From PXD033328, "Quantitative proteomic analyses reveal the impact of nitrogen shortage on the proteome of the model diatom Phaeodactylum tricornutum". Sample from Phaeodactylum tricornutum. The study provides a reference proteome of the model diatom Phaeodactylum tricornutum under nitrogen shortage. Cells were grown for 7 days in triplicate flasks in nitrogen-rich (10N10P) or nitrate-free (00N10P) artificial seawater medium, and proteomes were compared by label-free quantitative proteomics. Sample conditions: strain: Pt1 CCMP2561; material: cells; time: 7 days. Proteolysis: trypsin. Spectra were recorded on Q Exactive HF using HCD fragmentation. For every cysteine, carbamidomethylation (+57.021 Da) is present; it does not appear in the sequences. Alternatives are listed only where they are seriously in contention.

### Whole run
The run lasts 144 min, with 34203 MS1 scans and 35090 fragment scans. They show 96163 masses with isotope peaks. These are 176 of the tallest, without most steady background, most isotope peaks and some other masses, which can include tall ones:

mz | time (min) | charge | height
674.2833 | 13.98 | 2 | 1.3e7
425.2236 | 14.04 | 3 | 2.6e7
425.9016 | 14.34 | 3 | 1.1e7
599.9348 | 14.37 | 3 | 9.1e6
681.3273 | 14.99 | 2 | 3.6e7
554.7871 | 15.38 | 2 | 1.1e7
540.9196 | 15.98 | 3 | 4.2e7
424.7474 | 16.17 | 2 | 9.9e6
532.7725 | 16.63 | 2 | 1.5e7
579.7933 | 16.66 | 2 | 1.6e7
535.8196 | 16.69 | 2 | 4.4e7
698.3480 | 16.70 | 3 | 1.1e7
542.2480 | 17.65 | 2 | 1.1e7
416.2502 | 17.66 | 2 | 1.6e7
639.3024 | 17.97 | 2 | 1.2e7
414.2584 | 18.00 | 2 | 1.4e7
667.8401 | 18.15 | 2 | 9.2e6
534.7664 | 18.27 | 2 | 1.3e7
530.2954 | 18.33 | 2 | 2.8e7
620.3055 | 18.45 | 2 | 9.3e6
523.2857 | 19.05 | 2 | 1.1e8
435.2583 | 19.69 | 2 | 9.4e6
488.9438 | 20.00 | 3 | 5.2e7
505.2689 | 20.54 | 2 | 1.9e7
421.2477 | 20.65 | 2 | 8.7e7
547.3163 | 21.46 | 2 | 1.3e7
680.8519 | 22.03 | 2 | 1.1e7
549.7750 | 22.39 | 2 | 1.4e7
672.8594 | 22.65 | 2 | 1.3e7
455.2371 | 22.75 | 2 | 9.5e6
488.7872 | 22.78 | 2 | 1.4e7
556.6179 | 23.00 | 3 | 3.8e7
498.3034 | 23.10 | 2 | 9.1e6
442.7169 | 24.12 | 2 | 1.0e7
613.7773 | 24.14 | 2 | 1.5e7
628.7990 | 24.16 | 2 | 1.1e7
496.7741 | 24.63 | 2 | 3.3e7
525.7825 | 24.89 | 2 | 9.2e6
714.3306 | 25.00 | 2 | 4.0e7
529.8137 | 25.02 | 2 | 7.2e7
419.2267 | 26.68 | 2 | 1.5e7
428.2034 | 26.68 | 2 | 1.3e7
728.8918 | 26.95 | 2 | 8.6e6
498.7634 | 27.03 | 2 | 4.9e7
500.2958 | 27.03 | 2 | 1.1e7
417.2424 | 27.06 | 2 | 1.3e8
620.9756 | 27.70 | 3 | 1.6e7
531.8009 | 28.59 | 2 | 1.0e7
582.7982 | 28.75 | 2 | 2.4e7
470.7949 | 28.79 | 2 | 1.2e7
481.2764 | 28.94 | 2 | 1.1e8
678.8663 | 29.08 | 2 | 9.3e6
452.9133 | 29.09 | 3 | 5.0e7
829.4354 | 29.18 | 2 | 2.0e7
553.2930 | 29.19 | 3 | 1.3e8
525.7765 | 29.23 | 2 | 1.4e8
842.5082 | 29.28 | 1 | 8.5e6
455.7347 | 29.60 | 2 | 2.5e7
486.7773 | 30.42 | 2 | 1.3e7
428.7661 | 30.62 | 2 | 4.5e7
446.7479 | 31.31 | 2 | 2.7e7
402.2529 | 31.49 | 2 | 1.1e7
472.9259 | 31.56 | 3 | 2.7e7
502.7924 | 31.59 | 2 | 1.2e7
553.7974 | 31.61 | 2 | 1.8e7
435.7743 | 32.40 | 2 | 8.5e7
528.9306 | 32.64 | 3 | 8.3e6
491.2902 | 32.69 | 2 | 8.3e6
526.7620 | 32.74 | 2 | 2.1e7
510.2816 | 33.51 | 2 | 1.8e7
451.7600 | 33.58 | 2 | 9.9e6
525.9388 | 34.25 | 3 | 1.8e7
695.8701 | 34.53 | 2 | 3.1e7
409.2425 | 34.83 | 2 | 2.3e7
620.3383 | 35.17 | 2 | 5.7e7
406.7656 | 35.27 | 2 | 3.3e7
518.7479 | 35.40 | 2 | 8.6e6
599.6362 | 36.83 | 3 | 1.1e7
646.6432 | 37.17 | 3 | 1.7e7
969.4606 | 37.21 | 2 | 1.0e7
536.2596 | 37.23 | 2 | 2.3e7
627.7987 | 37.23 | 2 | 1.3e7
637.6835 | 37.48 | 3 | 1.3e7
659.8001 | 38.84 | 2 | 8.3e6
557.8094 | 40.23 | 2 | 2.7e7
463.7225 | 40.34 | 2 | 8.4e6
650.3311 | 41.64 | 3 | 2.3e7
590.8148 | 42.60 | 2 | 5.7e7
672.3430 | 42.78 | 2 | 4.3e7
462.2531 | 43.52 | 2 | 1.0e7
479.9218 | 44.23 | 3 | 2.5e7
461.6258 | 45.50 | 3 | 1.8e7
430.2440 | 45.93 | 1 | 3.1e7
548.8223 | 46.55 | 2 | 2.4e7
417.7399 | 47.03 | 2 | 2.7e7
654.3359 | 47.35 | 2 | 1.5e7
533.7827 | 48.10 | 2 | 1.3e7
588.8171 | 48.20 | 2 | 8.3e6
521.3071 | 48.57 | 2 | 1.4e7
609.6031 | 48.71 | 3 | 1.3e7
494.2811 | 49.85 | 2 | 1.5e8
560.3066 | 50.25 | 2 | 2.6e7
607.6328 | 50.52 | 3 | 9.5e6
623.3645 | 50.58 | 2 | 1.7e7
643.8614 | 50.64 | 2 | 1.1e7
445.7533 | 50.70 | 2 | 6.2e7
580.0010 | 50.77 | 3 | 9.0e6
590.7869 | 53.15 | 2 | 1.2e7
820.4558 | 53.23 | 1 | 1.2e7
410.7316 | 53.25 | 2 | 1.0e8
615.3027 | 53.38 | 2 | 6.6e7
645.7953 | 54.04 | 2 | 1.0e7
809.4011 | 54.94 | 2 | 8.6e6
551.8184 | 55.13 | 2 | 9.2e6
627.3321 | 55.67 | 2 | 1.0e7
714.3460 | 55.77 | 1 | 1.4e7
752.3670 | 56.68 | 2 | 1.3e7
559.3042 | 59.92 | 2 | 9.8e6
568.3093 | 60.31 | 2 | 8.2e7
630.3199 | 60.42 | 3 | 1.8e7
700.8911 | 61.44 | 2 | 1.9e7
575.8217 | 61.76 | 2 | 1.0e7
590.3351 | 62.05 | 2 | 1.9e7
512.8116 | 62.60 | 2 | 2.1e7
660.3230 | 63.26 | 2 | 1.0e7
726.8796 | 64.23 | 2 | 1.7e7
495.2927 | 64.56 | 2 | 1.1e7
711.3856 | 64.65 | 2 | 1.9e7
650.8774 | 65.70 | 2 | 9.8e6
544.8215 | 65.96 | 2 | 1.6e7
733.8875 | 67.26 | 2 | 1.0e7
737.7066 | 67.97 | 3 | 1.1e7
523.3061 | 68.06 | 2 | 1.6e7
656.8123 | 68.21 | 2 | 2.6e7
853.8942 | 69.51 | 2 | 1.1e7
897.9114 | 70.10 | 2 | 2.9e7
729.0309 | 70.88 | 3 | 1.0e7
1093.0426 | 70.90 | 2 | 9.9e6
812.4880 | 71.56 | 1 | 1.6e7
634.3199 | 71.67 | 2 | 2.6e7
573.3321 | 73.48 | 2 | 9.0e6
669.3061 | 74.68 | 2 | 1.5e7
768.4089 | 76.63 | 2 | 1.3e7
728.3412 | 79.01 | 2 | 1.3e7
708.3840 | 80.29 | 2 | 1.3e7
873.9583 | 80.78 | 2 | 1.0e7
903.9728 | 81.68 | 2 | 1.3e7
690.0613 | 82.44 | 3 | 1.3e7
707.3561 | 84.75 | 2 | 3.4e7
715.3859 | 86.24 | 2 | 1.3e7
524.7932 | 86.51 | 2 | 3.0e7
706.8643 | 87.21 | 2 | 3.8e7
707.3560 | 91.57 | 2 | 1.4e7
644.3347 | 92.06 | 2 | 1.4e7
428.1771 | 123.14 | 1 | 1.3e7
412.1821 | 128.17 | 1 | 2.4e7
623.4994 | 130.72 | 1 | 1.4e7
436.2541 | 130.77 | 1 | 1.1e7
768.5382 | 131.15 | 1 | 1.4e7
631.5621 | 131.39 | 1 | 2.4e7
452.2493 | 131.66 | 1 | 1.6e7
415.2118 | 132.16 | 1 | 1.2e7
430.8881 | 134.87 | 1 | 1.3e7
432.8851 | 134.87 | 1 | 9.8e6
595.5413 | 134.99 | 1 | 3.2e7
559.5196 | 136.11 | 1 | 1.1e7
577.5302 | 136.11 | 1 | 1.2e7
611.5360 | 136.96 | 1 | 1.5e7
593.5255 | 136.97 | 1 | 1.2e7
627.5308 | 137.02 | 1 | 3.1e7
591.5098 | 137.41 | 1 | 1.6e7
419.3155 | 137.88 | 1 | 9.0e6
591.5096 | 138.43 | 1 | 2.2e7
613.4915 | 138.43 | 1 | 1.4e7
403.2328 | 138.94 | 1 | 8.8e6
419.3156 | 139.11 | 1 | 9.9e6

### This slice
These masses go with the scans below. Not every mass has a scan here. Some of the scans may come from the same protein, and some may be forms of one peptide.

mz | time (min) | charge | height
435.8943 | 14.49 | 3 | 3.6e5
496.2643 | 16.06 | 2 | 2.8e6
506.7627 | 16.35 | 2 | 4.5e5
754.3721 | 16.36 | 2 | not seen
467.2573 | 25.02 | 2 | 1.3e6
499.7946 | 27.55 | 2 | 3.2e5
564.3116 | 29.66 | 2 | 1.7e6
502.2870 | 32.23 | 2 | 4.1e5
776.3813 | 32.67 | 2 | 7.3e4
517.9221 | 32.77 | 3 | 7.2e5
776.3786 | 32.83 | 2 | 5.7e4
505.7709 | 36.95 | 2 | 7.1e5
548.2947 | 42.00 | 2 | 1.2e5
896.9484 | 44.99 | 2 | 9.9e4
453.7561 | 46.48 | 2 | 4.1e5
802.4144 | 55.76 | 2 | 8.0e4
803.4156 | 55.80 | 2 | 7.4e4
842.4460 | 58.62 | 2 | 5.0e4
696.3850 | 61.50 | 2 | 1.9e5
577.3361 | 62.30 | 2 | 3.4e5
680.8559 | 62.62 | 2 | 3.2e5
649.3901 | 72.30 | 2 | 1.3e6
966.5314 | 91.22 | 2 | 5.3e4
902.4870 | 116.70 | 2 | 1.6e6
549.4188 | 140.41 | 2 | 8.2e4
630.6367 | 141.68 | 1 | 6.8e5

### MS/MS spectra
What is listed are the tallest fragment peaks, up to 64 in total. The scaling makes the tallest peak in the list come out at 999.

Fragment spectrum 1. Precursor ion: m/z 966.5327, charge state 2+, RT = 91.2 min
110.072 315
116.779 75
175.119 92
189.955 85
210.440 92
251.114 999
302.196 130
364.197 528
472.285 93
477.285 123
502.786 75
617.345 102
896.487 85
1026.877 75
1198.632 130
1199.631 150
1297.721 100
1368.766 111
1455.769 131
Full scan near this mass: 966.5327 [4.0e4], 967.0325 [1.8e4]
Match: (ac)-AHILSAVSGSAPDIVPVTR - 0.90
Protein: MGS-like domain-containing protein (PHATRDRAFT_23429, B7GBN9)
Fragment matches:
110.072 315 H immonium
116.779 75 n/a
175.119 92 y1
189.955 85 n/a
210.440 92 n/a
251.114 999 b2
302.196 130 n/a
364.197 528 b3
472.285 93 y4
477.285 123 b4
502.786 75 n/a
617.345 102 b6-H2O
896.487 85 n/a
1026.877 75 n/a
1198.632 130 y12
1199.631 150 y12 13C
1297.721 100 y13
1368.766 111 y14
1455.769 131 y15

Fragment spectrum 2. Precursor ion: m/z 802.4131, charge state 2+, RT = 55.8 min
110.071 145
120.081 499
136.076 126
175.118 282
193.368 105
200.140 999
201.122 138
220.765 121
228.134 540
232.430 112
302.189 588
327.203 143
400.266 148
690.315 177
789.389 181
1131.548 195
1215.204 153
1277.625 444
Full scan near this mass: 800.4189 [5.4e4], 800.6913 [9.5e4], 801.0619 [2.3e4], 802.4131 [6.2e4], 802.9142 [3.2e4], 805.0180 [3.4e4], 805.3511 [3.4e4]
Match: NIVFGANVVNAENSR - 0.90
Protein: Uncharacterized protein (PTTT1_LOCUS45374, A0A8J9X8X9)
Fragment matches:
110.071 145 n/a
120.081 499 F immonium
136.076 126 n/a
175.118 282 y1
193.368 105 n/a
200.140 999 a2
201.122 138 n/a
220.765 121 n/a
228.134 540 b2
232.430 112 n/a
302.189 588 n/a
327.203 143 b3
400.266 148 n/a
690.315 177 y6
789.389 181 y7
1131.548 195 n/a
1215.204 153 n/a
1277.625 444 y12

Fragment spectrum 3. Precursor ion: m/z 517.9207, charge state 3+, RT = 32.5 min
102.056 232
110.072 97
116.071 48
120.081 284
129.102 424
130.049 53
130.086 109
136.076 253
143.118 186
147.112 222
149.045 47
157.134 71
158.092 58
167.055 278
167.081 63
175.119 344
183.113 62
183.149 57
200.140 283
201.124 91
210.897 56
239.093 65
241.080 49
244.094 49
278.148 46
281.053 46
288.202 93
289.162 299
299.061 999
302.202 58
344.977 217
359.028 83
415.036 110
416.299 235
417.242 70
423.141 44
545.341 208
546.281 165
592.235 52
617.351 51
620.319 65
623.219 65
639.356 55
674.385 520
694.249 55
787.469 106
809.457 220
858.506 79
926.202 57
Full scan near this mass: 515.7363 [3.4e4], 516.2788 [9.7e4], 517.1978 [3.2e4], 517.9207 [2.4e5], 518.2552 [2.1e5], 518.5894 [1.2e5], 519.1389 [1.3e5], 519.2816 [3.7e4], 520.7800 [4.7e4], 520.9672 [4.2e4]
Match: M(ox)M(ox)QAEAAIEELRK - 0.99
Protein: Cell division protein FtsZ (PHATRDRAFT_56595, B7G5F6)
Fragment matches:
102.056 232 E immonium
110.072 97 n/a
116.071 48 n/a
120.081 284 n/a
129.102 424 y1-H2O
130.049 53 n/a
130.086 109 y1-NH3
136.076 253 n/a
143.118 186 n/a
147.112 222 y1
149.045 47 n/a
157.134 71 n/a
158.092 58 n/a
167.055 278 n/a
167.081 63 n/a
175.119 344 n/a
183.113 62 n/a
183.149 57 n/a
200.140 283 y3-NH3^2
201.124 91 n/a
210.897 56 n/a
239.093 65 n/a
241.080 49 n/a
244.094 49 n/a
278.148 46 n/a
281.053 46 n/a
288.202 93 n/a
289.162 299 n/a
299.061 999 n/a
302.202 58 n/a
344.977 217 n/a
359.028 83 n/a
415.036 110 n/a
416.299 235 y3
417.242 70 n/a
423.141 44 b3
545.341 208 y4
546.281 165 n/a
592.235 52 n/a
617.351 51 n/a
620.319 65 n/a
623.219 65 b5
639.356 55 n/a
674.385 520 y5
694.249 55 b6
787.469 106 y6
809.457 220 n/a
858.506 79 y7
926.202 57 n/a

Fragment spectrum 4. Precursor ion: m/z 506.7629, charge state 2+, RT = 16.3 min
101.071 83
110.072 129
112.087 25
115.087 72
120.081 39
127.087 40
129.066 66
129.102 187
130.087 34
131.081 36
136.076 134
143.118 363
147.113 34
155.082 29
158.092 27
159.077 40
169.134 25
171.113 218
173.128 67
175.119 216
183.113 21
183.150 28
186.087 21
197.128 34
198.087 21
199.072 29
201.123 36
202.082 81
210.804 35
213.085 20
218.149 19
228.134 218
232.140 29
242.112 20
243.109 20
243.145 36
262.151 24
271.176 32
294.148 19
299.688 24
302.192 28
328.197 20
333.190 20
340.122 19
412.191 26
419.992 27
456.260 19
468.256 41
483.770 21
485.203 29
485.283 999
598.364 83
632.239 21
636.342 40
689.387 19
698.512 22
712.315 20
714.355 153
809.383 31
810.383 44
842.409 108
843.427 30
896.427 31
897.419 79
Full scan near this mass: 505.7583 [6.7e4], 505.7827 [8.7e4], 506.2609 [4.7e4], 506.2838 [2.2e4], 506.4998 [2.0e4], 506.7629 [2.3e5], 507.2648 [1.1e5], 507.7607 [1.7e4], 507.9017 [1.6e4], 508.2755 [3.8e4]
Match: GLGAGGDPGVGR - 0.99
Protein: Cell division protein FtsZ (PHATRDRAFT_56595, B7G5F6)
Fragment matches:
101.071 83 int. GA-CO
110.072 129 n/a
112.087 25 R-NH3 immonium
115.087 72 n/a
120.081 39 n/a
127.087 40 int. PG-CO
129.066 66 int. GA
129.102 187 n/a
130.087 34 n/a
131.081 36 n/a
136.076 134 n/a
143.118 363 a2
147.113 34 n/a
155.082 29 int. PG
158.092 27 y1-NH3
159.077 40 n/a
169.134 25 n/a
171.113 218 b2
173.128 67 n/a
175.119 216 y1
183.113 21 n/a
183.150 28 n/a
186.087 21 int. GAG
197.128 34 n/a
198.087 21 n/a
199.072 29 n/a
201.123 36 n/a
202.082 81 n/a
210.804 35 n/a
213.085 20 n/a
218.149 19 n/a
228.134 218 b3
232.140 29 y2
242.112 20 n/a
243.109 20 int. GAGG
243.145 36 n/a
262.151 24 n/a
271.176 32 n/a
294.148 19 n/a
299.688 24 n/a
302.192 28 n/a
328.197 20 n/a
333.190 20 n/a
340.122 19 n/a
412.191 26 n/a
419.992 27 n/a
456.260 19 n/a
468.256 41 y5-NH3
483.770 21 n/a
485.203 29 n/a
485.283 999 y5
598.364 83 n/a
632.239 21 n/a
636.342 40 n/a
689.387 19 n/a
698.512 22 n/a
712.315 20 n/a
714.355 153 y8
809.383 31 n/a
810.383 44 n/a
842.409 108 y10
843.427 30 n/a
896.427 31 n/a
897.419 79 n/a

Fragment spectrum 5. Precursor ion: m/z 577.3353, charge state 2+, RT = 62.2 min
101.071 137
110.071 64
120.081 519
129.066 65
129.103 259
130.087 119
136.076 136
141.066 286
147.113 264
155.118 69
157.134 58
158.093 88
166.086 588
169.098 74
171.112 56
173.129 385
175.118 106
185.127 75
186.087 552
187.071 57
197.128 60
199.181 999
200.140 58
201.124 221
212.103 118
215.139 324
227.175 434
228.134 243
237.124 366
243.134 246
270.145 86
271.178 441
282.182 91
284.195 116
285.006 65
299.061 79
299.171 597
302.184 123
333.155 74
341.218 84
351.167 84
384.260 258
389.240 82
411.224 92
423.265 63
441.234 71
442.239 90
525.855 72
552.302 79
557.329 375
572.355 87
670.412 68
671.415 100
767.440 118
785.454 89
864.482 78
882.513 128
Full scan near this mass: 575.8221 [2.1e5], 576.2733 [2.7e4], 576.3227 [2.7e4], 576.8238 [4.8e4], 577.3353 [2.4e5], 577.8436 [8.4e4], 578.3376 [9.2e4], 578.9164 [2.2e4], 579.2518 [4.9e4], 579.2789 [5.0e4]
Match: SLAPNVLNIGR - 0.90
Protein: Cell division protein FtsZ (PHATRDRAFT_56595, B7G5F6)
Fragment matches:
101.071 137 n/a
110.071 64 n/a
120.081 519 n/a
129.066 65 n/a
129.103 259 n/a
130.087 119 n/a
136.076 136 n/a
141.066 286 n/a
147.113 264 n/a
155.118 69 n/a
157.134 58 n/a
158.093 88 y1-NH3
166.086 588 n/a
169.098 74 n/a
171.112 56 n/a
173.129 385 a2
175.118 106 y1
185.127 75 n/a
186.087 552 n/a
187.071 57 n/a
197.128 60 n/a
199.181 999 n/a
200.140 58 n/a
201.124 221 b2
212.103 118 n/a
215.139 324 n/a
227.175 434 n/a
228.134 243 n/a
237.124 366 n/a
243.134 246 n/a
270.145 86 n/a
271.178 441 n/a
282.182 91 n/a
284.195 116 n/a
285.006 65 n/a
299.061 79 n/a
299.171 597 n/a
302.184 123 n/a
333.155 74 n/a
341.218 84 n/a
351.167 84 n/a
384.260 258 n/a
389.240 82 n/a
411.224 92 n/a
423.265 63 n/a
441.234 71 n/a
442.239 90 y4-NH3
525.855 72 n/a
552.302 79 n/a
557.329 375 n/a
572.355 87 y5
670.412 68 n/a
671.415 100 y6
767.440 118 n/a
785.454 89 y7
864.482 78 n/a
882.513 128 y8

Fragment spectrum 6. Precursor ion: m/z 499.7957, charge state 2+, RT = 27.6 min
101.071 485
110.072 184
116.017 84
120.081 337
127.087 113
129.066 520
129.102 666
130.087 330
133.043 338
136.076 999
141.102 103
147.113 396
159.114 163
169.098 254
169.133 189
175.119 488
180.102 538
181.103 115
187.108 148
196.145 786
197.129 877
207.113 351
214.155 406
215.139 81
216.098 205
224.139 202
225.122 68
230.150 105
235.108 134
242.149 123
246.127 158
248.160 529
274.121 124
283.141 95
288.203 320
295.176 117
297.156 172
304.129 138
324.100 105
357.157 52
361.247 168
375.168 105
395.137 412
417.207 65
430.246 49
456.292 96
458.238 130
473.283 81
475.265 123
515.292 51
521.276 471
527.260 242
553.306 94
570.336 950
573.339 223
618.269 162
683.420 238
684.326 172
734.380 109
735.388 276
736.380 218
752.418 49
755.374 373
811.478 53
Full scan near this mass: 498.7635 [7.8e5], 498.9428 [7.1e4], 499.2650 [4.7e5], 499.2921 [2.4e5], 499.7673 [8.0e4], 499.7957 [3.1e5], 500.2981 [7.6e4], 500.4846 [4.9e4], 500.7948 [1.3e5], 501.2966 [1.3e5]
Match: VSQLPANLR at M+1 - 0.99
Protein: endo-1,4-beta-xylanase (PTTT1_LOCUS48066, A0A8J9XC23)
Fragment matches:
101.071 485 Q immonium
110.072 184 n/a
116.017 84 n/a
120.081 337 n/a
127.087 113 n/a
129.066 520 n/a
129.102 666 n/a
130.087 330 n/a
133.043 338 n/a
136.076 999 n/a
141.102 103 n/a
147.113 396 n/a
159.114 163 a2
169.098 254 b2-H2O
169.133 189 n/a
175.119 488 y1
180.102 538 n/a
181.103 115 n/a
187.108 148 b2
196.145 786 n/a
197.129 877 n/a
207.113 351 n/a
214.155 406 n/a
215.139 81 n/a
216.098 205 n/a
224.139 202 n/a
225.122 68 n/a
230.150 105 n/a
235.108 134 n/a
242.149 123 n/a
246.127 158 n/a
248.160 529 n/a
274.121 124 n/a
283.141 95 n/a
288.203 320 y2
295.176 117 n/a
297.156 172 b3-H2O
304.129 138 n/a
324.100 105 n/a
357.157 52 n/a
361.247 168 n/a
375.168 105 n/a
395.137 412 n/a
417.207 65 n/a
430.246 49 n/a
456.292 96 n/a
458.238 130 n/a
473.283 81 y4
475.265 123 n/a
515.292 51 n/a
521.276 471 n/a
527.260 242 n/a
553.306 94 y5-NH3
570.336 950 y5
573.339 223 n/a
618.269 162 n/a
683.420 238 y6
684.326 172 n/a
734.380 109 n/a
735.388 276 n/a
736.380 218 n/a
752.418 49 n/a
755.374 373 n/a
811.478 53 y7

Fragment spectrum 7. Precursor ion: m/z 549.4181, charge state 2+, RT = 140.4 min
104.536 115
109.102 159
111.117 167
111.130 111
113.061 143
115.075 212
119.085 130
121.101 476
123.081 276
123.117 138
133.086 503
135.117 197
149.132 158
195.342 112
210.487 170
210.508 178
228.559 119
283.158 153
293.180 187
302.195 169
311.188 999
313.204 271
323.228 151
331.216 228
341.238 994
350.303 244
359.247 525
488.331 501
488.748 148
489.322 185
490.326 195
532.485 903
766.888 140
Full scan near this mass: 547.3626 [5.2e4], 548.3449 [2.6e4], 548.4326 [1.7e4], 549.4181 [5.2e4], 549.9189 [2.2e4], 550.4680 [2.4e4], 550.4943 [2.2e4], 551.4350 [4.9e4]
Match: not identified

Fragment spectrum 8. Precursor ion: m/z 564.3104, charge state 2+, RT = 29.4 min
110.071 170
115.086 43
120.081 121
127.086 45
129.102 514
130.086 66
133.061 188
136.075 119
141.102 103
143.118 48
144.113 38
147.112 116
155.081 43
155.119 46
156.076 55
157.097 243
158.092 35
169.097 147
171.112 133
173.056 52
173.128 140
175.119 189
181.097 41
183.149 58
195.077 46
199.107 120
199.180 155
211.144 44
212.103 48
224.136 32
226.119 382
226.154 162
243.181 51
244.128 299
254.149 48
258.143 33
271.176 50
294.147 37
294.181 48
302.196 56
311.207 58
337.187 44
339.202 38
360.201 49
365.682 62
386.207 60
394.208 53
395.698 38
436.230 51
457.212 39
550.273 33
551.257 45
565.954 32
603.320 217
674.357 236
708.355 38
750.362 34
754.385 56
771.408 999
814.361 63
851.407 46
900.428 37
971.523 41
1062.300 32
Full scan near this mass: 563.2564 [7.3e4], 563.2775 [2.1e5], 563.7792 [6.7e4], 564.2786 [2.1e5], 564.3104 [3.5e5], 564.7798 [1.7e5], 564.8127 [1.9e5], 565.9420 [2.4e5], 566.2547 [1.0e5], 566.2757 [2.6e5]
Match: GVSLPAGSVGAGR - 0.99
Protein: Acyl-coenzyme A dehydrogenase (PHATRDRAFT_11014, B7FTR6)
Fragment matches:
110.071 170 n/a
115.086 43 n/a
120.081 121 n/a
127.086 45 n/a
129.102 514 a2
130.086 66 n/a
133.061 188 n/a
136.075 119 n/a
141.102 103 int. PA-CO
143.118 48 n/a
144.113 38 n/a
147.112 116 n/a
155.081 43 n/a
155.119 46 n/a
156.076 55 n/a
157.097 243 b2
158.092 35 y1-NH3
169.097 147 int. PA
171.112 133 n/a
173.056 52 n/a
173.128 140 n/a
175.119 189 y1
181.097 41 n/a
183.149 58 int. LP-CO
195.077 46 n/a
199.107 120 n/a
199.180 155 n/a
211.144 44 int. LP
212.103 48 n/a
224.136 32 n/a
226.119 382 b3-H2O
226.154 162 n/a
243.181 51 n/a
244.128 299 b3
254.149 48 n/a
258.143 33 n/a
271.176 50 n/a
294.147 37 n/a
294.181 48 n/a
302.196 56 n/a
311.207 58 n/a
337.187 44 n/a
339.202 38 b4-H2O
360.201 49 y4
365.682 62 n/a
386.207 60 y9^2
394.208 53 n/a
395.698 38 n/a
436.230 51 n/a
457.212 39 n/a
550.273 33 n/a
551.257 45 n/a
565.954 32 n/a
603.320 217 y7
674.357 236 y8
708.355 38 n/a
750.362 34 n/a
754.385 56 y9-NH3
771.408 999 y9
814.361 63 n/a
851.407 46 n/a
900.428 37 n/a
971.523 41 y11
1062.300 32 n/a

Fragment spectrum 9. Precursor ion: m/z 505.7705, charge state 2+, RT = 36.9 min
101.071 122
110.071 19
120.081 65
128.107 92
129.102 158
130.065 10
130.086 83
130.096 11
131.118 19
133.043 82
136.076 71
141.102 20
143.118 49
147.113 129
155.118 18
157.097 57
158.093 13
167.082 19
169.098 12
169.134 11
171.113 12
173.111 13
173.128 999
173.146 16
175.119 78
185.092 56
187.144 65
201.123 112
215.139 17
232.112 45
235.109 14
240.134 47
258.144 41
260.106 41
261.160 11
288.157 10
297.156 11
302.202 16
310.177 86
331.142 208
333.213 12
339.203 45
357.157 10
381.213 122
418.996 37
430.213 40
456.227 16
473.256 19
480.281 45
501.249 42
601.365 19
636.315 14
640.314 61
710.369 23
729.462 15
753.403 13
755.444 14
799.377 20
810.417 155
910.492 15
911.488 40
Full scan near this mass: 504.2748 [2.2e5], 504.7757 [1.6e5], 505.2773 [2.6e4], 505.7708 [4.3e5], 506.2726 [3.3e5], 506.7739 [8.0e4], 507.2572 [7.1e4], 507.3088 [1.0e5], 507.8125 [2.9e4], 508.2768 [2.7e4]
Match: TVGLCVAYK - 0.99
Protein: Uncharacterized protein (PHATRDRAFT_49838, B7GC08)
Fragment matches:
101.071 122 n/a
110.071 19 n/a
120.081 65 n/a
128.107 92 n/a
129.102 158 y1-H2O
130.065 10 n/a
130.086 83 y1-NH3
130.096 11 n/a
131.118 19 n/a
133.043 82 C(cam) immonium
136.076 71 Y immonium
141.102 20 n/a
143.118 49 int. GL-CO
147.113 129 y1
155.118 18 n/a
157.097 57 int. VG
158.093 13 n/a
167.082 19 n/a
169.098 12 n/a
169.134 11 n/a
171.113 12 int. GL
173.111 13 n/a
173.128 999 a2
173.146 16 n/a
175.119 78 n/a
185.092 56 n/a
187.144 65 n/a
201.123 112 b2
215.139 17 n/a
232.112 45 int. CV-CO
235.109 14 int. AY
240.134 47 b3-H2O
258.144 41 b3
260.106 41 int. CV
261.160 11 n/a
288.157 10 n/a
297.156 11 n/a
302.202 16 n/a
310.177 86 y2
331.142 208 int. GLC
333.213 12 n/a
339.203 45 n/a
357.157 10 n/a
381.213 122 y3
418.996 37 n/a
430.213 40 int. VGLC
456.227 16 n/a
473.256 19 n/a
480.281 45 y4
501.249 42 n/a
601.365 19 n/a
636.315 14 n/a
640.314 61 y5
710.369 23 n/a
729.462 15 n/a
753.403 13 y6
755.444 14 n/a
799.377 20 n/a
810.417 155 y7
910.492 15 n/a
911.488 40 n/a

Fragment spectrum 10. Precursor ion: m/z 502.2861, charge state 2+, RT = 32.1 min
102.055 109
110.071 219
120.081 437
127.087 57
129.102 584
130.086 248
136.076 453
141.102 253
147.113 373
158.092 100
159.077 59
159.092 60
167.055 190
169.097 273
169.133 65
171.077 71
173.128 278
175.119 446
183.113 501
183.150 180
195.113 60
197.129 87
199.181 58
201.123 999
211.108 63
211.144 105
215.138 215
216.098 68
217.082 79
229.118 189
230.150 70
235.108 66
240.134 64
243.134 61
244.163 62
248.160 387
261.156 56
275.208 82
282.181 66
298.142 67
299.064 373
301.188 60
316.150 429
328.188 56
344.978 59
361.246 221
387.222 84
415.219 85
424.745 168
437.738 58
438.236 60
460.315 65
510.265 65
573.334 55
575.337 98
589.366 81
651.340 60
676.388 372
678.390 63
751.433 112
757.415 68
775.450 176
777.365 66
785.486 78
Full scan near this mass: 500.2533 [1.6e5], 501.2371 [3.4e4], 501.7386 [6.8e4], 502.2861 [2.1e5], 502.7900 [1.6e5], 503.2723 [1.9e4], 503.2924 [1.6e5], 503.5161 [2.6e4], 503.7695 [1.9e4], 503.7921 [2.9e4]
Match: EVVTDVITK - 0.99
Protein: 3-isopropylmalate dehydrogenase (IPMDH, B7G1X8)
Fragment matches:
102.055 109 a1
110.071 219 n/a
120.081 437 n/a
127.087 57 n/a
129.102 584 y1-H2O
130.086 248 y1-NH3
136.076 453 n/a
141.102 253 n/a
147.113 373 y1
158.092 100 n/a
159.077 59 n/a
159.092 60 n/a
167.055 190 n/a
169.097 273 n/a
169.133 65 n/a
171.077 71 n/a
173.128 278 n/a
175.119 446 n/a
183.113 501 n/a
183.150 180 n/a
195.113 60 n/a
197.129 87 n/a
199.181 58 n/a
201.123 999 a2
211.108 63 b2-H2O
211.144 105 n/a
215.138 215 n/a
216.098 68 n/a
217.082 79 n/a
229.118 189 b2
230.150 70 y2-H2O
235.108 66 n/a
240.134 64 n/a
243.134 61 n/a
244.163 62 n/a
248.160 387 y2
261.156 56 n/a
275.208 82 n/a
282.181 66 n/a
298.142 67 n/a
299.064 373 n/a
301.188 60 n/a
316.150 429 int. VTD
328.188 56 b3
344.978 59 n/a
361.246 221 y3
387.222 84 n/a
415.219 85 int. VVTD
424.745 168 n/a
437.738 58 n/a
438.236 60 n/a
460.315 65 y4
510.265 65 n/a
573.334 55 n/a
575.337 98 y5
589.366 81 n/a
651.340 60 n/a
676.388 372 y6
678.390 63 n/a
751.433 112 n/a
757.415 68 n/a
775.450 176 y7
777.365 66 n/a
785.486 78 n/a

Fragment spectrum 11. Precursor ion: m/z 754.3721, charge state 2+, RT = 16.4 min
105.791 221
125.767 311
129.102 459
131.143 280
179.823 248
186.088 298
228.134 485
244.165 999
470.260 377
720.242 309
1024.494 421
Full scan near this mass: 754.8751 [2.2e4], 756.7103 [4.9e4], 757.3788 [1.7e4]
Match: LNANAPQEAEPEPK - 0.90
Protein: Uncharacterized protein (PHATRDRAFT_49838, B7GC08)
Fragment matches:
105.791 221 n/a
125.767 311 n/a
129.102 459 y1-H2O
131.143 280 n/a
179.823 248 n/a
186.088 298 int. NA
228.134 485 b2
244.165 999 y2
470.260 377 y4
720.242 309 n/a
1024.494 421 y9

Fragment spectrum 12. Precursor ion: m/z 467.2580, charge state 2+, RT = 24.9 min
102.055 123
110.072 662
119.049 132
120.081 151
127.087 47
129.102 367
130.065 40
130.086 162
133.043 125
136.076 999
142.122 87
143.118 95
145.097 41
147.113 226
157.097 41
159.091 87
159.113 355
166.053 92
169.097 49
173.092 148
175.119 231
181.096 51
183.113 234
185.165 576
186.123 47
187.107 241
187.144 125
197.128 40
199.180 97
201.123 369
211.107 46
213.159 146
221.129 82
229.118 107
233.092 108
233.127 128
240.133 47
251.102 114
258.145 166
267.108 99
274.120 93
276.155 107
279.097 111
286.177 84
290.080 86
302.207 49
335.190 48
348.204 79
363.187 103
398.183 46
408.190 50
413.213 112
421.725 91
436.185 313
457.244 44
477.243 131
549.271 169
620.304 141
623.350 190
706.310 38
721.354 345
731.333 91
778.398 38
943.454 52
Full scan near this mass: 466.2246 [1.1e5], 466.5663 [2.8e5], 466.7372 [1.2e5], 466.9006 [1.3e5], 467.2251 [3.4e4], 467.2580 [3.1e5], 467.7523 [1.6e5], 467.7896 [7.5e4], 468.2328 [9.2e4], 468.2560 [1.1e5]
Match: VLTALCEK - 0.99
Protein: 3-isopropylmalate dehydrogenase (IPMDH, B7G1X8)
Fragment matches:
102.055 123 E immonium
110.072 662 n/a
119.049 132 n/a
120.081 151 n/a
127.087 47 n/a
129.102 367 y1-H2O
130.065 40 n/a
130.086 162 y1-NH3
133.043 125 C(cam) immonium
136.076 999 n/a
142.122 87 n/a
143.118 95 n/a
145.097 41 n/a
147.113 226 y1
157.097 41 n/a
159.091 87 n/a
159.113 355 n/a
166.053 92 n/a
169.097 49 n/a
173.092 148 n/a
175.119 231 n/a
181.096 51 n/a
183.113 234 n/a
185.165 576 a2
186.123 47 n/a
187.107 241 n/a
187.144 125 n/a
197.128 40 n/a
199.180 97 n/a
201.123 369 n/a
211.107 46 n/a
213.159 146 b2
221.129 82 n/a
229.118 107 n/a
233.092 108 n/a
233.127 128 n/a
240.133 47 n/a
251.102 114 n/a
258.145 166 y2-H2O
267.108 99 n/a
274.120 93 n/a
276.155 107 y2
279.097 111 n/a
286.177 84 int. LTA
290.080 86 n/a
302.207 49 n/a
335.190 48 n/a
348.204 79 n/a
363.187 103 n/a
398.183 46 n/a
408.190 50 n/a
413.213 112 n/a
421.725 91 n/a
436.185 313 y3
457.244 44 n/a
477.243 131 n/a
549.271 169 y4
620.304 141 y5
623.350 190 n/a
706.310 38 n/a
721.354 345 y6
731.333 91 n/a
778.398 38 n/a
943.454 52 n/a

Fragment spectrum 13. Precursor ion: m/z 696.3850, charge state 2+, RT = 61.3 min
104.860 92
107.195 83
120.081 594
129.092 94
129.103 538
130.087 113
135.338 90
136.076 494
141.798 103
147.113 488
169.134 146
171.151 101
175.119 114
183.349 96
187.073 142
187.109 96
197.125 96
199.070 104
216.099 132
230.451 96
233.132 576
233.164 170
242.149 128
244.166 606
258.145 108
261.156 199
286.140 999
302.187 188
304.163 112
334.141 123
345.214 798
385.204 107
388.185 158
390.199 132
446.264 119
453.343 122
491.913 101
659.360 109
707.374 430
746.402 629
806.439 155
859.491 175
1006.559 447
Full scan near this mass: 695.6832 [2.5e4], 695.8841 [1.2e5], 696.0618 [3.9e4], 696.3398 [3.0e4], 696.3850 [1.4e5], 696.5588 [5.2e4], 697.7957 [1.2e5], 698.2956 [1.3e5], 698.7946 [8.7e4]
Match: ADVVFISVNTPTK at M+1 - 0.99
Protein: UDP-glucose 6-dehydrogenase (UGDH1, B5Y5J6)
Fragment matches:
104.860 92 n/a
107.195 83 n/a
120.081 594 F immonium
129.092 94 n/a
129.103 538 y1-H2O
130.087 113 y1-NH3
135.338 90 n/a
136.076 494 n/a
141.798 103 n/a
147.113 488 y1
169.134 146 n/a
171.151 101 n/a
175.119 114 n/a
183.349 96 n/a
187.073 142 b2
187.109 96 int. SV
197.125 96 n/a
199.070 104 n/a
216.099 132 int. NT
230.451 96 n/a
233.132 576 n/a
233.164 170 n/a
242.149 128 n/a
244.166 606 n/a
258.145 108 a3
261.156 199 n/a
286.140 999 b3
302.187 188 n/a
304.163 112 n/a
334.141 123 n/a
345.214 798 y3
385.204 107 b4
388.185 158 n/a
390.199 132 n/a
446.264 119 y4
453.343 122 n/a
491.913 101 n/a
659.360 109 n/a
707.374 430 n/a
746.402 629 y7
806.439 155 n/a
859.491 175 y8
1006.559 447 y9

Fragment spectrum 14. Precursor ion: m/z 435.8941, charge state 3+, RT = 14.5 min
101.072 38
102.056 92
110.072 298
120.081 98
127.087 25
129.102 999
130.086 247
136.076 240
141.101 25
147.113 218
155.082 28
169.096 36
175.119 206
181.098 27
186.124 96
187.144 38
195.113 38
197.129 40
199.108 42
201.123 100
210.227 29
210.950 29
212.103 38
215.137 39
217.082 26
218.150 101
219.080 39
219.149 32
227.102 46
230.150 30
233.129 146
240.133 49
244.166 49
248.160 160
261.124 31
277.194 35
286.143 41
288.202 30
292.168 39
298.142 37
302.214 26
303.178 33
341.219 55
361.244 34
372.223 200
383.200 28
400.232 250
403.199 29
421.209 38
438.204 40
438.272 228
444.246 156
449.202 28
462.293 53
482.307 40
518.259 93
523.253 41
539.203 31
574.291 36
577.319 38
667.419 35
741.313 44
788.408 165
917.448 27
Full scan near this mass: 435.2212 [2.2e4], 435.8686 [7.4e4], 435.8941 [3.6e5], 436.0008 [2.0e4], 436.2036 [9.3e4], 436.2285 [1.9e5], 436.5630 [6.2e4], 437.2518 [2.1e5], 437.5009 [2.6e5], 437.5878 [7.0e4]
Match: PYKEPNDTLTK - 0.99
Protein: Acyl-coenzyme A dehydrogenase (PHATRDRAFT_11014, B7FTR6)
Fragment matches:
101.072 38 n/a
102.056 92 E immonium
110.072 298 n/a
120.081 98 n/a
127.087 25 n/a
129.102 999 y1-H2O
130.086 247 y1-NH3
136.076 240 Y immonium
141.101 25 n/a
147.113 218 y1
155.082 28 n/a
169.096 36 n/a
175.119 206 n/a
181.098 27 n/a
186.124 96 n/a
187.144 38 n/a
195.113 38 b3^2
197.129 40 n/a
199.108 42 n/a
201.123 100 n/a
210.227 29 n/a
210.950 29 n/a
212.103 38 n/a
215.137 39 n/a
217.082 26 n/a
218.150 101 n/a
219.080 39 n/a
219.149 32 n/a
227.102 46 n/a
230.150 30 y2-H2O
233.129 146 a2
240.133 49 n/a
244.166 49 n/a
248.160 160 y2
261.124 31 b2
277.194 35 n/a
286.143 41 n/a
288.202 30 n/a
292.168 39 n/a
298.142 37 n/a
302.214 26 n/a
303.178 33 n/a
341.219 55 n/a
361.244 34 y3
372.223 200 n/a
383.200 28 n/a
400.232 250 n/a
403.199 29 int. YKE-H2O
421.209 38 int. YKE
438.204 40 n/a
438.272 228 n/a
444.246 156 n/a
449.202 28 n/a
462.293 53 y4
482.307 40 n/a
518.259 93 b4
523.253 41 n/a
539.203 31 n/a
574.291 36 n/a
577.319 38 y5
667.419 35 n/a
741.313 44 n/a
788.408 165 y7
917.448 27 y8

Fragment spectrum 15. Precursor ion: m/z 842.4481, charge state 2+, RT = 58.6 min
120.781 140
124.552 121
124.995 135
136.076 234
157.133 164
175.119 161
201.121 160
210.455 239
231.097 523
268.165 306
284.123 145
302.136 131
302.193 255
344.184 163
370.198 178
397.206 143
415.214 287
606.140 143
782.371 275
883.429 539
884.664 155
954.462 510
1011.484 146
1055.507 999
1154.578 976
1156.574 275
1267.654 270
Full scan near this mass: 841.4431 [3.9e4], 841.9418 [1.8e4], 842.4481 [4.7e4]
Match: IATEIVTATVSNYGSR at M+2 - 0.90
Protein: DUF6824 domain-containing protein (PTTT1_LOCUS1649, A0A8J9X037)
Fragment matches:
120.781 140 n/a
124.552 121 n/a
124.995 135 n/a
136.076 234 Y immonium
157.133 164 a2
175.119 161 y1
201.121 160 int. VT
210.455 239 n/a
231.097 523 int. TE
268.165 306 b3-H2O
284.123 145 int. ATE-H2O
302.136 131 int. ATE
302.193 255 n/a
344.184 163 n/a
370.198 178 n/a
397.206 143 b4-H2O
415.214 287 b4
606.140 143 n/a
782.371 275 y7
883.429 539 y8
884.664 155 n/a
954.462 510 y9
1011.484 146 n/a
1055.507 999 y10
1154.578 976 y11
1156.574 275 n/a
1267.654 270 y12

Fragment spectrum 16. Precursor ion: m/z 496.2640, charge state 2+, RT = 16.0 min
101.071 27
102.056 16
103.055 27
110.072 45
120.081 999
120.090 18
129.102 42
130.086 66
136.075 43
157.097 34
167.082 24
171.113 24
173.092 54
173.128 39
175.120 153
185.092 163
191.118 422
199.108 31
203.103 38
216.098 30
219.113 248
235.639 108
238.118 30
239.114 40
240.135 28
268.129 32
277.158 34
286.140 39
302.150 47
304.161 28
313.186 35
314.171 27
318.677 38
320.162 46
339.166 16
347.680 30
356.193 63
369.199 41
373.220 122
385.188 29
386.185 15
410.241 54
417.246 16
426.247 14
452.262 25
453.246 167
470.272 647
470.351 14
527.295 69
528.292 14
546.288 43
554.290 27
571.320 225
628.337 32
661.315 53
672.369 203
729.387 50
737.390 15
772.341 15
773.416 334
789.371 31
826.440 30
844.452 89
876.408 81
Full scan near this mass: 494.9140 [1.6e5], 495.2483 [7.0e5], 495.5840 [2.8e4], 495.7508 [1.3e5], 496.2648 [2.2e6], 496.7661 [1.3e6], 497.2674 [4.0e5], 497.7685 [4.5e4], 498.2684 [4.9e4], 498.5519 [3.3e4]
Match: FATTTPPTR - 0.99
Protein: Uncharacterized protein (PHATRDRAFT_49838, B7GC08)
Fragment matches:
101.071 27 n/a
102.056 16 n/a
103.055 27 n/a
110.072 45 n/a
120.081 999 F immonium
120.090 18 n/a
129.102 42 n/a
130.086 66 n/a
136.075 43 n/a
157.097 34 n/a
167.082 24 n/a
171.113 24 int. TP-CO
173.092 54 int. AT
173.128 39 n/a
175.120 153 y1
185.092 163 int. TT-H2O
191.118 422 a2
199.108 31 int. TP
203.103 38 int. TT
216.098 30 n/a
219.113 248 b2
235.639 108 y4^2
238.118 30 n/a
239.114 40 n/a
240.135 28 n/a
268.129 32 n/a
277.158 34 y5-H2O^2
286.140 39 n/a
302.150 47 b3-H2O
304.161 28 n/a
313.186 35 n/a
314.171 27 n/a
318.677 38 n/a
320.162 46 b3
339.166 16 n/a
347.680 30 n/a
356.193 63 y3-NH3
369.199 41 n/a
373.220 122 y3
385.188 29 n/a
386.185 15 n/a
410.241 54 n/a
417.246 16 n/a
426.247 14 n/a
452.262 25 y4-H2O
453.246 167 y4-NH3
470.272 647 y4
470.351 14 n/a
527.295 69 n/a
528.292 14 n/a
546.288 43 n/a
554.290 27 y5-NH3
571.320 225 y5
628.337 32 n/a
661.315 53 n/a
672.369 203 y6
729.387 50 n/a
737.390 15 n/a
772.341 15 n/a
773.416 334 y7
789.371 31 n/a
826.440 30 y8-H2O
844.452 89 y8
876.408 81 n/a

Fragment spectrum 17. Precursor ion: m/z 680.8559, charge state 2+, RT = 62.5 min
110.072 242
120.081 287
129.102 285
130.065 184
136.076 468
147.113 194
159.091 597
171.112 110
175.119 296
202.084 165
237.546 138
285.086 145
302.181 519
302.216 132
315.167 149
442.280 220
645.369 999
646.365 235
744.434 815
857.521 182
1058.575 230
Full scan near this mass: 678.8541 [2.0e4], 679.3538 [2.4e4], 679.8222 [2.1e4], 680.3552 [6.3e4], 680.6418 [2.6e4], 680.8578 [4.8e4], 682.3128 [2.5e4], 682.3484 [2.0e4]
Match: WDSNLVSGGGLVR at M+1 - 0.90
Protein: Uncharacterized protein (PHATRDRAFT_49838, B7GC08)
Fragment matches:
110.072 242 n/a
120.081 287 n/a
129.102 285 n/a
130.065 184 n/a
136.076 468 n/a
147.113 194 n/a
159.091 597 W immonium
171.112 110 int. GL
175.119 296 y1
202.084 165 int. SN
237.546 138 n/a
285.086 145 n/a
302.181 519 n/a
302.216 132 n/a
315.167 149 int. SNL
442.280 220 n/a
645.369 999 y7
646.365 235 n/a
744.434 815 y8
857.521 182 y9
1058.575 230 n/a

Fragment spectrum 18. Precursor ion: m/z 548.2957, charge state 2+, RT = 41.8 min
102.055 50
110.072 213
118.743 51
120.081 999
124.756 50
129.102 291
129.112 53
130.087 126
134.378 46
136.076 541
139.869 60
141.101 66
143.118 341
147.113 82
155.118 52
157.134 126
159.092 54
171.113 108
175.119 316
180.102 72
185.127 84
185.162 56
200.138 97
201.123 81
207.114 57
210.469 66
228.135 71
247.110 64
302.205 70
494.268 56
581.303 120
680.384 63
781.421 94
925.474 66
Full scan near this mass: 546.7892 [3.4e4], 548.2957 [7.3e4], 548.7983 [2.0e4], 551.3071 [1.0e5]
Match: GLGSTVSTAFR - 0.99
Protein: Acyl-coenzyme A dehydrogenase (PHATRDRAFT_11014, B7FTR6)
Fragment matches:
102.055 50 n/a
110.072 213 n/a
118.743 51 n/a
120.081 999 F immonium
124.756 50 n/a
129.102 291 n/a
129.112 53 R immonium
130.087 126 n/a
134.378 46 n/a
136.076 541 n/a
139.869 60 n/a
141.101 66 n/a
143.118 341 a2
147.113 82 n/a
155.118 52 n/a
157.134 126 n/a
159.092 54 n/a
171.113 108 b2
175.119 316 y1
180.102 72 n/a
185.127 84 n/a
185.162 56 n/a
200.138 97 a3
201.123 81 int. TV
207.114 57 n/a
210.469 66 n/a
228.135 71 b3
247.110 64 n/a
302.205 70 n/a
494.268 56 y4
581.303 120 y5
680.384 63 n/a
781.421 94 y7
925.474 66 y9

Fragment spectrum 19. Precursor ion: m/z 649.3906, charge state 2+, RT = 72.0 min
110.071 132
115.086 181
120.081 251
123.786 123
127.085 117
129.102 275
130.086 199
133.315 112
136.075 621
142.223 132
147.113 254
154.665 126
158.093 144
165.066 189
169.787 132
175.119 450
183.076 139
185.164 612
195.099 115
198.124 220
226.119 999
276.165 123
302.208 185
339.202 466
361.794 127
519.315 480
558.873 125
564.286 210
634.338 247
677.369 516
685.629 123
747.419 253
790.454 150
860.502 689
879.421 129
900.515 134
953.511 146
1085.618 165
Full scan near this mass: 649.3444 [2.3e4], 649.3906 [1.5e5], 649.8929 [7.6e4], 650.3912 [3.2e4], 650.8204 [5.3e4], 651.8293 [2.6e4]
Match: VLPQLIDASTLK - 0.99
Protein: 3-isopropylmalate dehydrogenase (IPMDH, B7G1X8)
Fragment matches:
110.071 132 n/a
115.086 181 n/a
120.081 251 n/a
123.786 123 n/a
127.085 117 n/a
129.102 275 y1-H2O
130.086 199 y1-NH3
133.315 112 n/a
136.075 621 n/a
142.223 132 n/a
147.113 254 y1
154.665 126 n/a
158.093 144 n/a
165.066 189 n/a
169.787 132 n/a
175.119 450 n/a
183.076 139 n/a
185.164 612 a2
195.099 115 n/a
198.124 220 n/a
226.119 999 n/a
276.165 123 n/a
302.208 185 n/a
339.202 466 int. LPQ
361.794 127 n/a
519.315 480 y5
558.873 125 n/a
564.286 210 n/a
634.338 247 y6
677.369 516 n/a
685.629 123 n/a
747.419 253 y7
790.454 150 n/a
860.502 689 y8
879.421 129 n/a
900.515 134 n/a
953.511 146 n/a
1085.618 165 y10

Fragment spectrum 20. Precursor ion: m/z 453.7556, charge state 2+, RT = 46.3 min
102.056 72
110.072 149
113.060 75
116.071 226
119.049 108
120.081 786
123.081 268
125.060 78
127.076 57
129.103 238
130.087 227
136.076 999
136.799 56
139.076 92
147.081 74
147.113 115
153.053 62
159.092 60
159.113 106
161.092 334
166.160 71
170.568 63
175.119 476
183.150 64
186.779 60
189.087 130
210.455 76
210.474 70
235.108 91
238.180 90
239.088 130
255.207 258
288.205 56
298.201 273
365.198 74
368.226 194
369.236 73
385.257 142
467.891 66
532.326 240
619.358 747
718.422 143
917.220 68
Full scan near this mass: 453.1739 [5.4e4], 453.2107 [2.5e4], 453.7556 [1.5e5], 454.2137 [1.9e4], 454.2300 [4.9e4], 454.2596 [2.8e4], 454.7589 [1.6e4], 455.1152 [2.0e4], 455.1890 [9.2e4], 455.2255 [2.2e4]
Match: TSVSFPLR - 0.99
Protein: Uncharacterized protein (PHATRDRAFT_49838, B7GC08)
Fragment matches:
102.056 72 n/a
110.072 149 n/a
113.060 75 n/a
116.071 226 n/a
119.049 108 n/a
120.081 786 F immonium
123.081 268 n/a
125.060 78 n/a
127.076 57 n/a
129.103 238 n/a
130.087 227 n/a
136.076 999 n/a
136.799 56 n/a
139.076 92 n/a
147.081 74 n/a
147.113 115 n/a
153.053 62 n/a
159.092 60 n/a
159.113 106 n/a
161.092 334 a2
166.160 71 n/a
170.568 63 n/a
175.119 476 y1
183.150 64 n/a
186.779 60 n/a
189.087 130 b2
210.455 76 n/a
210.474 70 n/a
235.108 91 int. SF
238.180 90 n/a
239.088 130 n/a
255.207 258 n/a
288.205 56 y2
298.201 273 n/a
365.198 74 n/a
368.226 194 y3-NH3
369.236 73 n/a
385.257 142 y3
467.891 66 n/a
532.326 240 y4
619.358 747 y5
718.422 143 y6
917.220 68 n/a

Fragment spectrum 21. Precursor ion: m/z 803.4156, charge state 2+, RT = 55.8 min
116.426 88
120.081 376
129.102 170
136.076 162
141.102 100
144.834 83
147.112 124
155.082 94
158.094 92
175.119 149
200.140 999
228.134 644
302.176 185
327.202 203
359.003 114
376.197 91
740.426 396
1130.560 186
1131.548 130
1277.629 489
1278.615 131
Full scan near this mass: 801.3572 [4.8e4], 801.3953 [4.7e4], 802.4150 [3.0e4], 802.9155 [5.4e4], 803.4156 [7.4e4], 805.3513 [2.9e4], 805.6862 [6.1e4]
Match: NIVFGANVVNAENSR at M+2 - 0.90
Protein: Uncharacterized protein (PTTT1_LOCUS45374, A0A8J9X8X9)
Fragment matches:
116.426 88 n/a
120.081 376 F immonium
129.102 170 n/a
136.076 162 n/a
141.102 100 n/a
144.834 83 n/a
147.112 124 n/a
155.082 94 n/a
158.094 92 y1-NH3
175.119 149 y1
200.140 999 a2
228.134 644 b2
302.176 185 n/a
327.202 203 b3
359.003 114 n/a
376.197 91 y3
740.426 396 n/a
1130.560 186 y11
1131.548 130 n/a
1277.629 489 y12
1278.615 131 n/a

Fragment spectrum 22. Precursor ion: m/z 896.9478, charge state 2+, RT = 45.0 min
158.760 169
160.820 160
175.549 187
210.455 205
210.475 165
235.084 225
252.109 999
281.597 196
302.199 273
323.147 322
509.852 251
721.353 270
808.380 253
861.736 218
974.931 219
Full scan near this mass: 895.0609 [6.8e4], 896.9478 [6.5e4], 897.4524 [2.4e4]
Match: NHAFTTIVTSPDQYAK - 0.90
Protein: MGS-like domain-containing protein (PHATRDRAFT_23429, B7GBN9)
Fragment matches:
158.760 169 n/a
160.820 160 n/a
175.549 187 n/a
210.455 205 n/a
210.475 165 n/a
235.084 225 b2-NH3
252.109 999 b2
281.597 196 n/a
302.199 273 n/a
323.147 322 b3
509.852 251 n/a
721.353 270 y6
808.380 253 y7
861.736 218 n/a
974.931 219 n/a

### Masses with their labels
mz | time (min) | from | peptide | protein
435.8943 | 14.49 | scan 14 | PYKEPNDTLTK | Acyl-coenzyme A dehydrogenase (B7FTR6)
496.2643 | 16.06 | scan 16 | FATTTPPTR | Uncharacterized protein (B7GC08)
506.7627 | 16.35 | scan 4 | GLGAGGDPGVGR | Cell division protein FtsZ (B7G5F6)
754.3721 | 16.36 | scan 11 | LNANAPQEAEPEPK | Uncharacterized protein (B7GC08)
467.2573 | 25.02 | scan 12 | VLTALCEK | IPMDH
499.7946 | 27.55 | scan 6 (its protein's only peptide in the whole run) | VSQLPANLR at M+1 | endo-1,4-beta-xylanase (A0A8J9XC23) (rests on one peptide)
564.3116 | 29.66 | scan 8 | GVSLPAGSVGAGR | Acyl-coenzyme A dehydrogenase (B7FTR6)
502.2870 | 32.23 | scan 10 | EVVTDVITK | IPMDH
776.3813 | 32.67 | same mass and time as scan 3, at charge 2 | M(ox)M(ox)QAEAAIEELRK | Cell division protein FtsZ (B7G5F6)
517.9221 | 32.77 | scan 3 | M(ox)M(ox)QAEAAIEELRK | Cell division protein FtsZ (B7G5F6)
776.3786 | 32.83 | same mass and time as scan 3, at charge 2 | M(ox)M(ox)QAEAAIEELRK | Cell division protein FtsZ (B7G5F6)
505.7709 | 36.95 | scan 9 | TVGLCVAYK | Uncharacterized protein (B7GC08)
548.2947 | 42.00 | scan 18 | GLGSTVSTAFR | Acyl-coenzyme A dehydrogenase (B7FTR6)
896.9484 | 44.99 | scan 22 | NHAFTTIVTSPDQYAK | MGS-like domain-containing protein (B7GBN9)
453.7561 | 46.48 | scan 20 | TSVSFPLR | Uncharacterized protein (B7GC08)
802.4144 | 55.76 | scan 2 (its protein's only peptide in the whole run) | NIVFGANVVNAENSR | Uncharacterized protein (A0A8J9X8X9) (rests on one peptide)
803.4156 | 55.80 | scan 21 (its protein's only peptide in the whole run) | NIVFGANVVNAENSR at M+2 | Uncharacterized protein (A0A8J9X8X9) (rests on one peptide)
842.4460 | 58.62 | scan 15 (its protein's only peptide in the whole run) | IATEIVTATVSNYGSR at M+2 | DUF6824 domain-containing protein (A0A8J9X037) (rests on one peptide)
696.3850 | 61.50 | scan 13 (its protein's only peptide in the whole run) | ADVVFISVNTPTK at M+1 | UGDH1 (rests on one peptide)
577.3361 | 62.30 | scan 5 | SLAPNVLNIGR | Cell division protein FtsZ (B7G5F6)
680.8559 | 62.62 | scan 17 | WDSNLVSGGGLVR at M+1 | Uncharacterized protein (B7GC08)
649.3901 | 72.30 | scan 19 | VLPQLIDASTLK | IPMDH
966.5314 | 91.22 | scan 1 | (ac)-AHILSAVSGSAPDIVPVTR | MGS-like domain-containing protein (B7GBN9)
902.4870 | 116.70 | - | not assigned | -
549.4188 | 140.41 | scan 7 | not assigned | -
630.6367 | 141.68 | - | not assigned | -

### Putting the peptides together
- Scans 1 and 22: 2 peptides of MGS-like domain-containing protein (PHATRDRAFT_23429, B7GBN9). These scans cover residues 2-20 and 152-167 of its 615 residues.
- Scans 3, 4 and 5: 3 peptides of Cell division protein FtsZ (PHATRDRAFT_56595, B7G5F6). These scans cover residues 112-122, 127-138 and 204-216 of its 459 residues.
- Scans 8, 14 and 18: 3 peptides of Acyl-coenzyme A dehydrogenase (PHATRDRAFT_11014, B7FTR6). These scans cover residues 318-330, 506-516 and 643-653 of its 677 residues.
- Scans 9, 11, 16, 17 and 20: 5 peptides of Uncharacterized protein (PHATRDRAFT_49838, B7GC08). These scans cover residues 47-60, 126-134, 367-375, 390-402 and 511-518 of its 557 residues.
- Scans 10, 12 and 19: 3 peptides of 3-isopropylmalate dehydrogenase (IPMDH, B7G1X8). These scans cover residues 68-75, 154-165 and 247-255 of its 416 residues.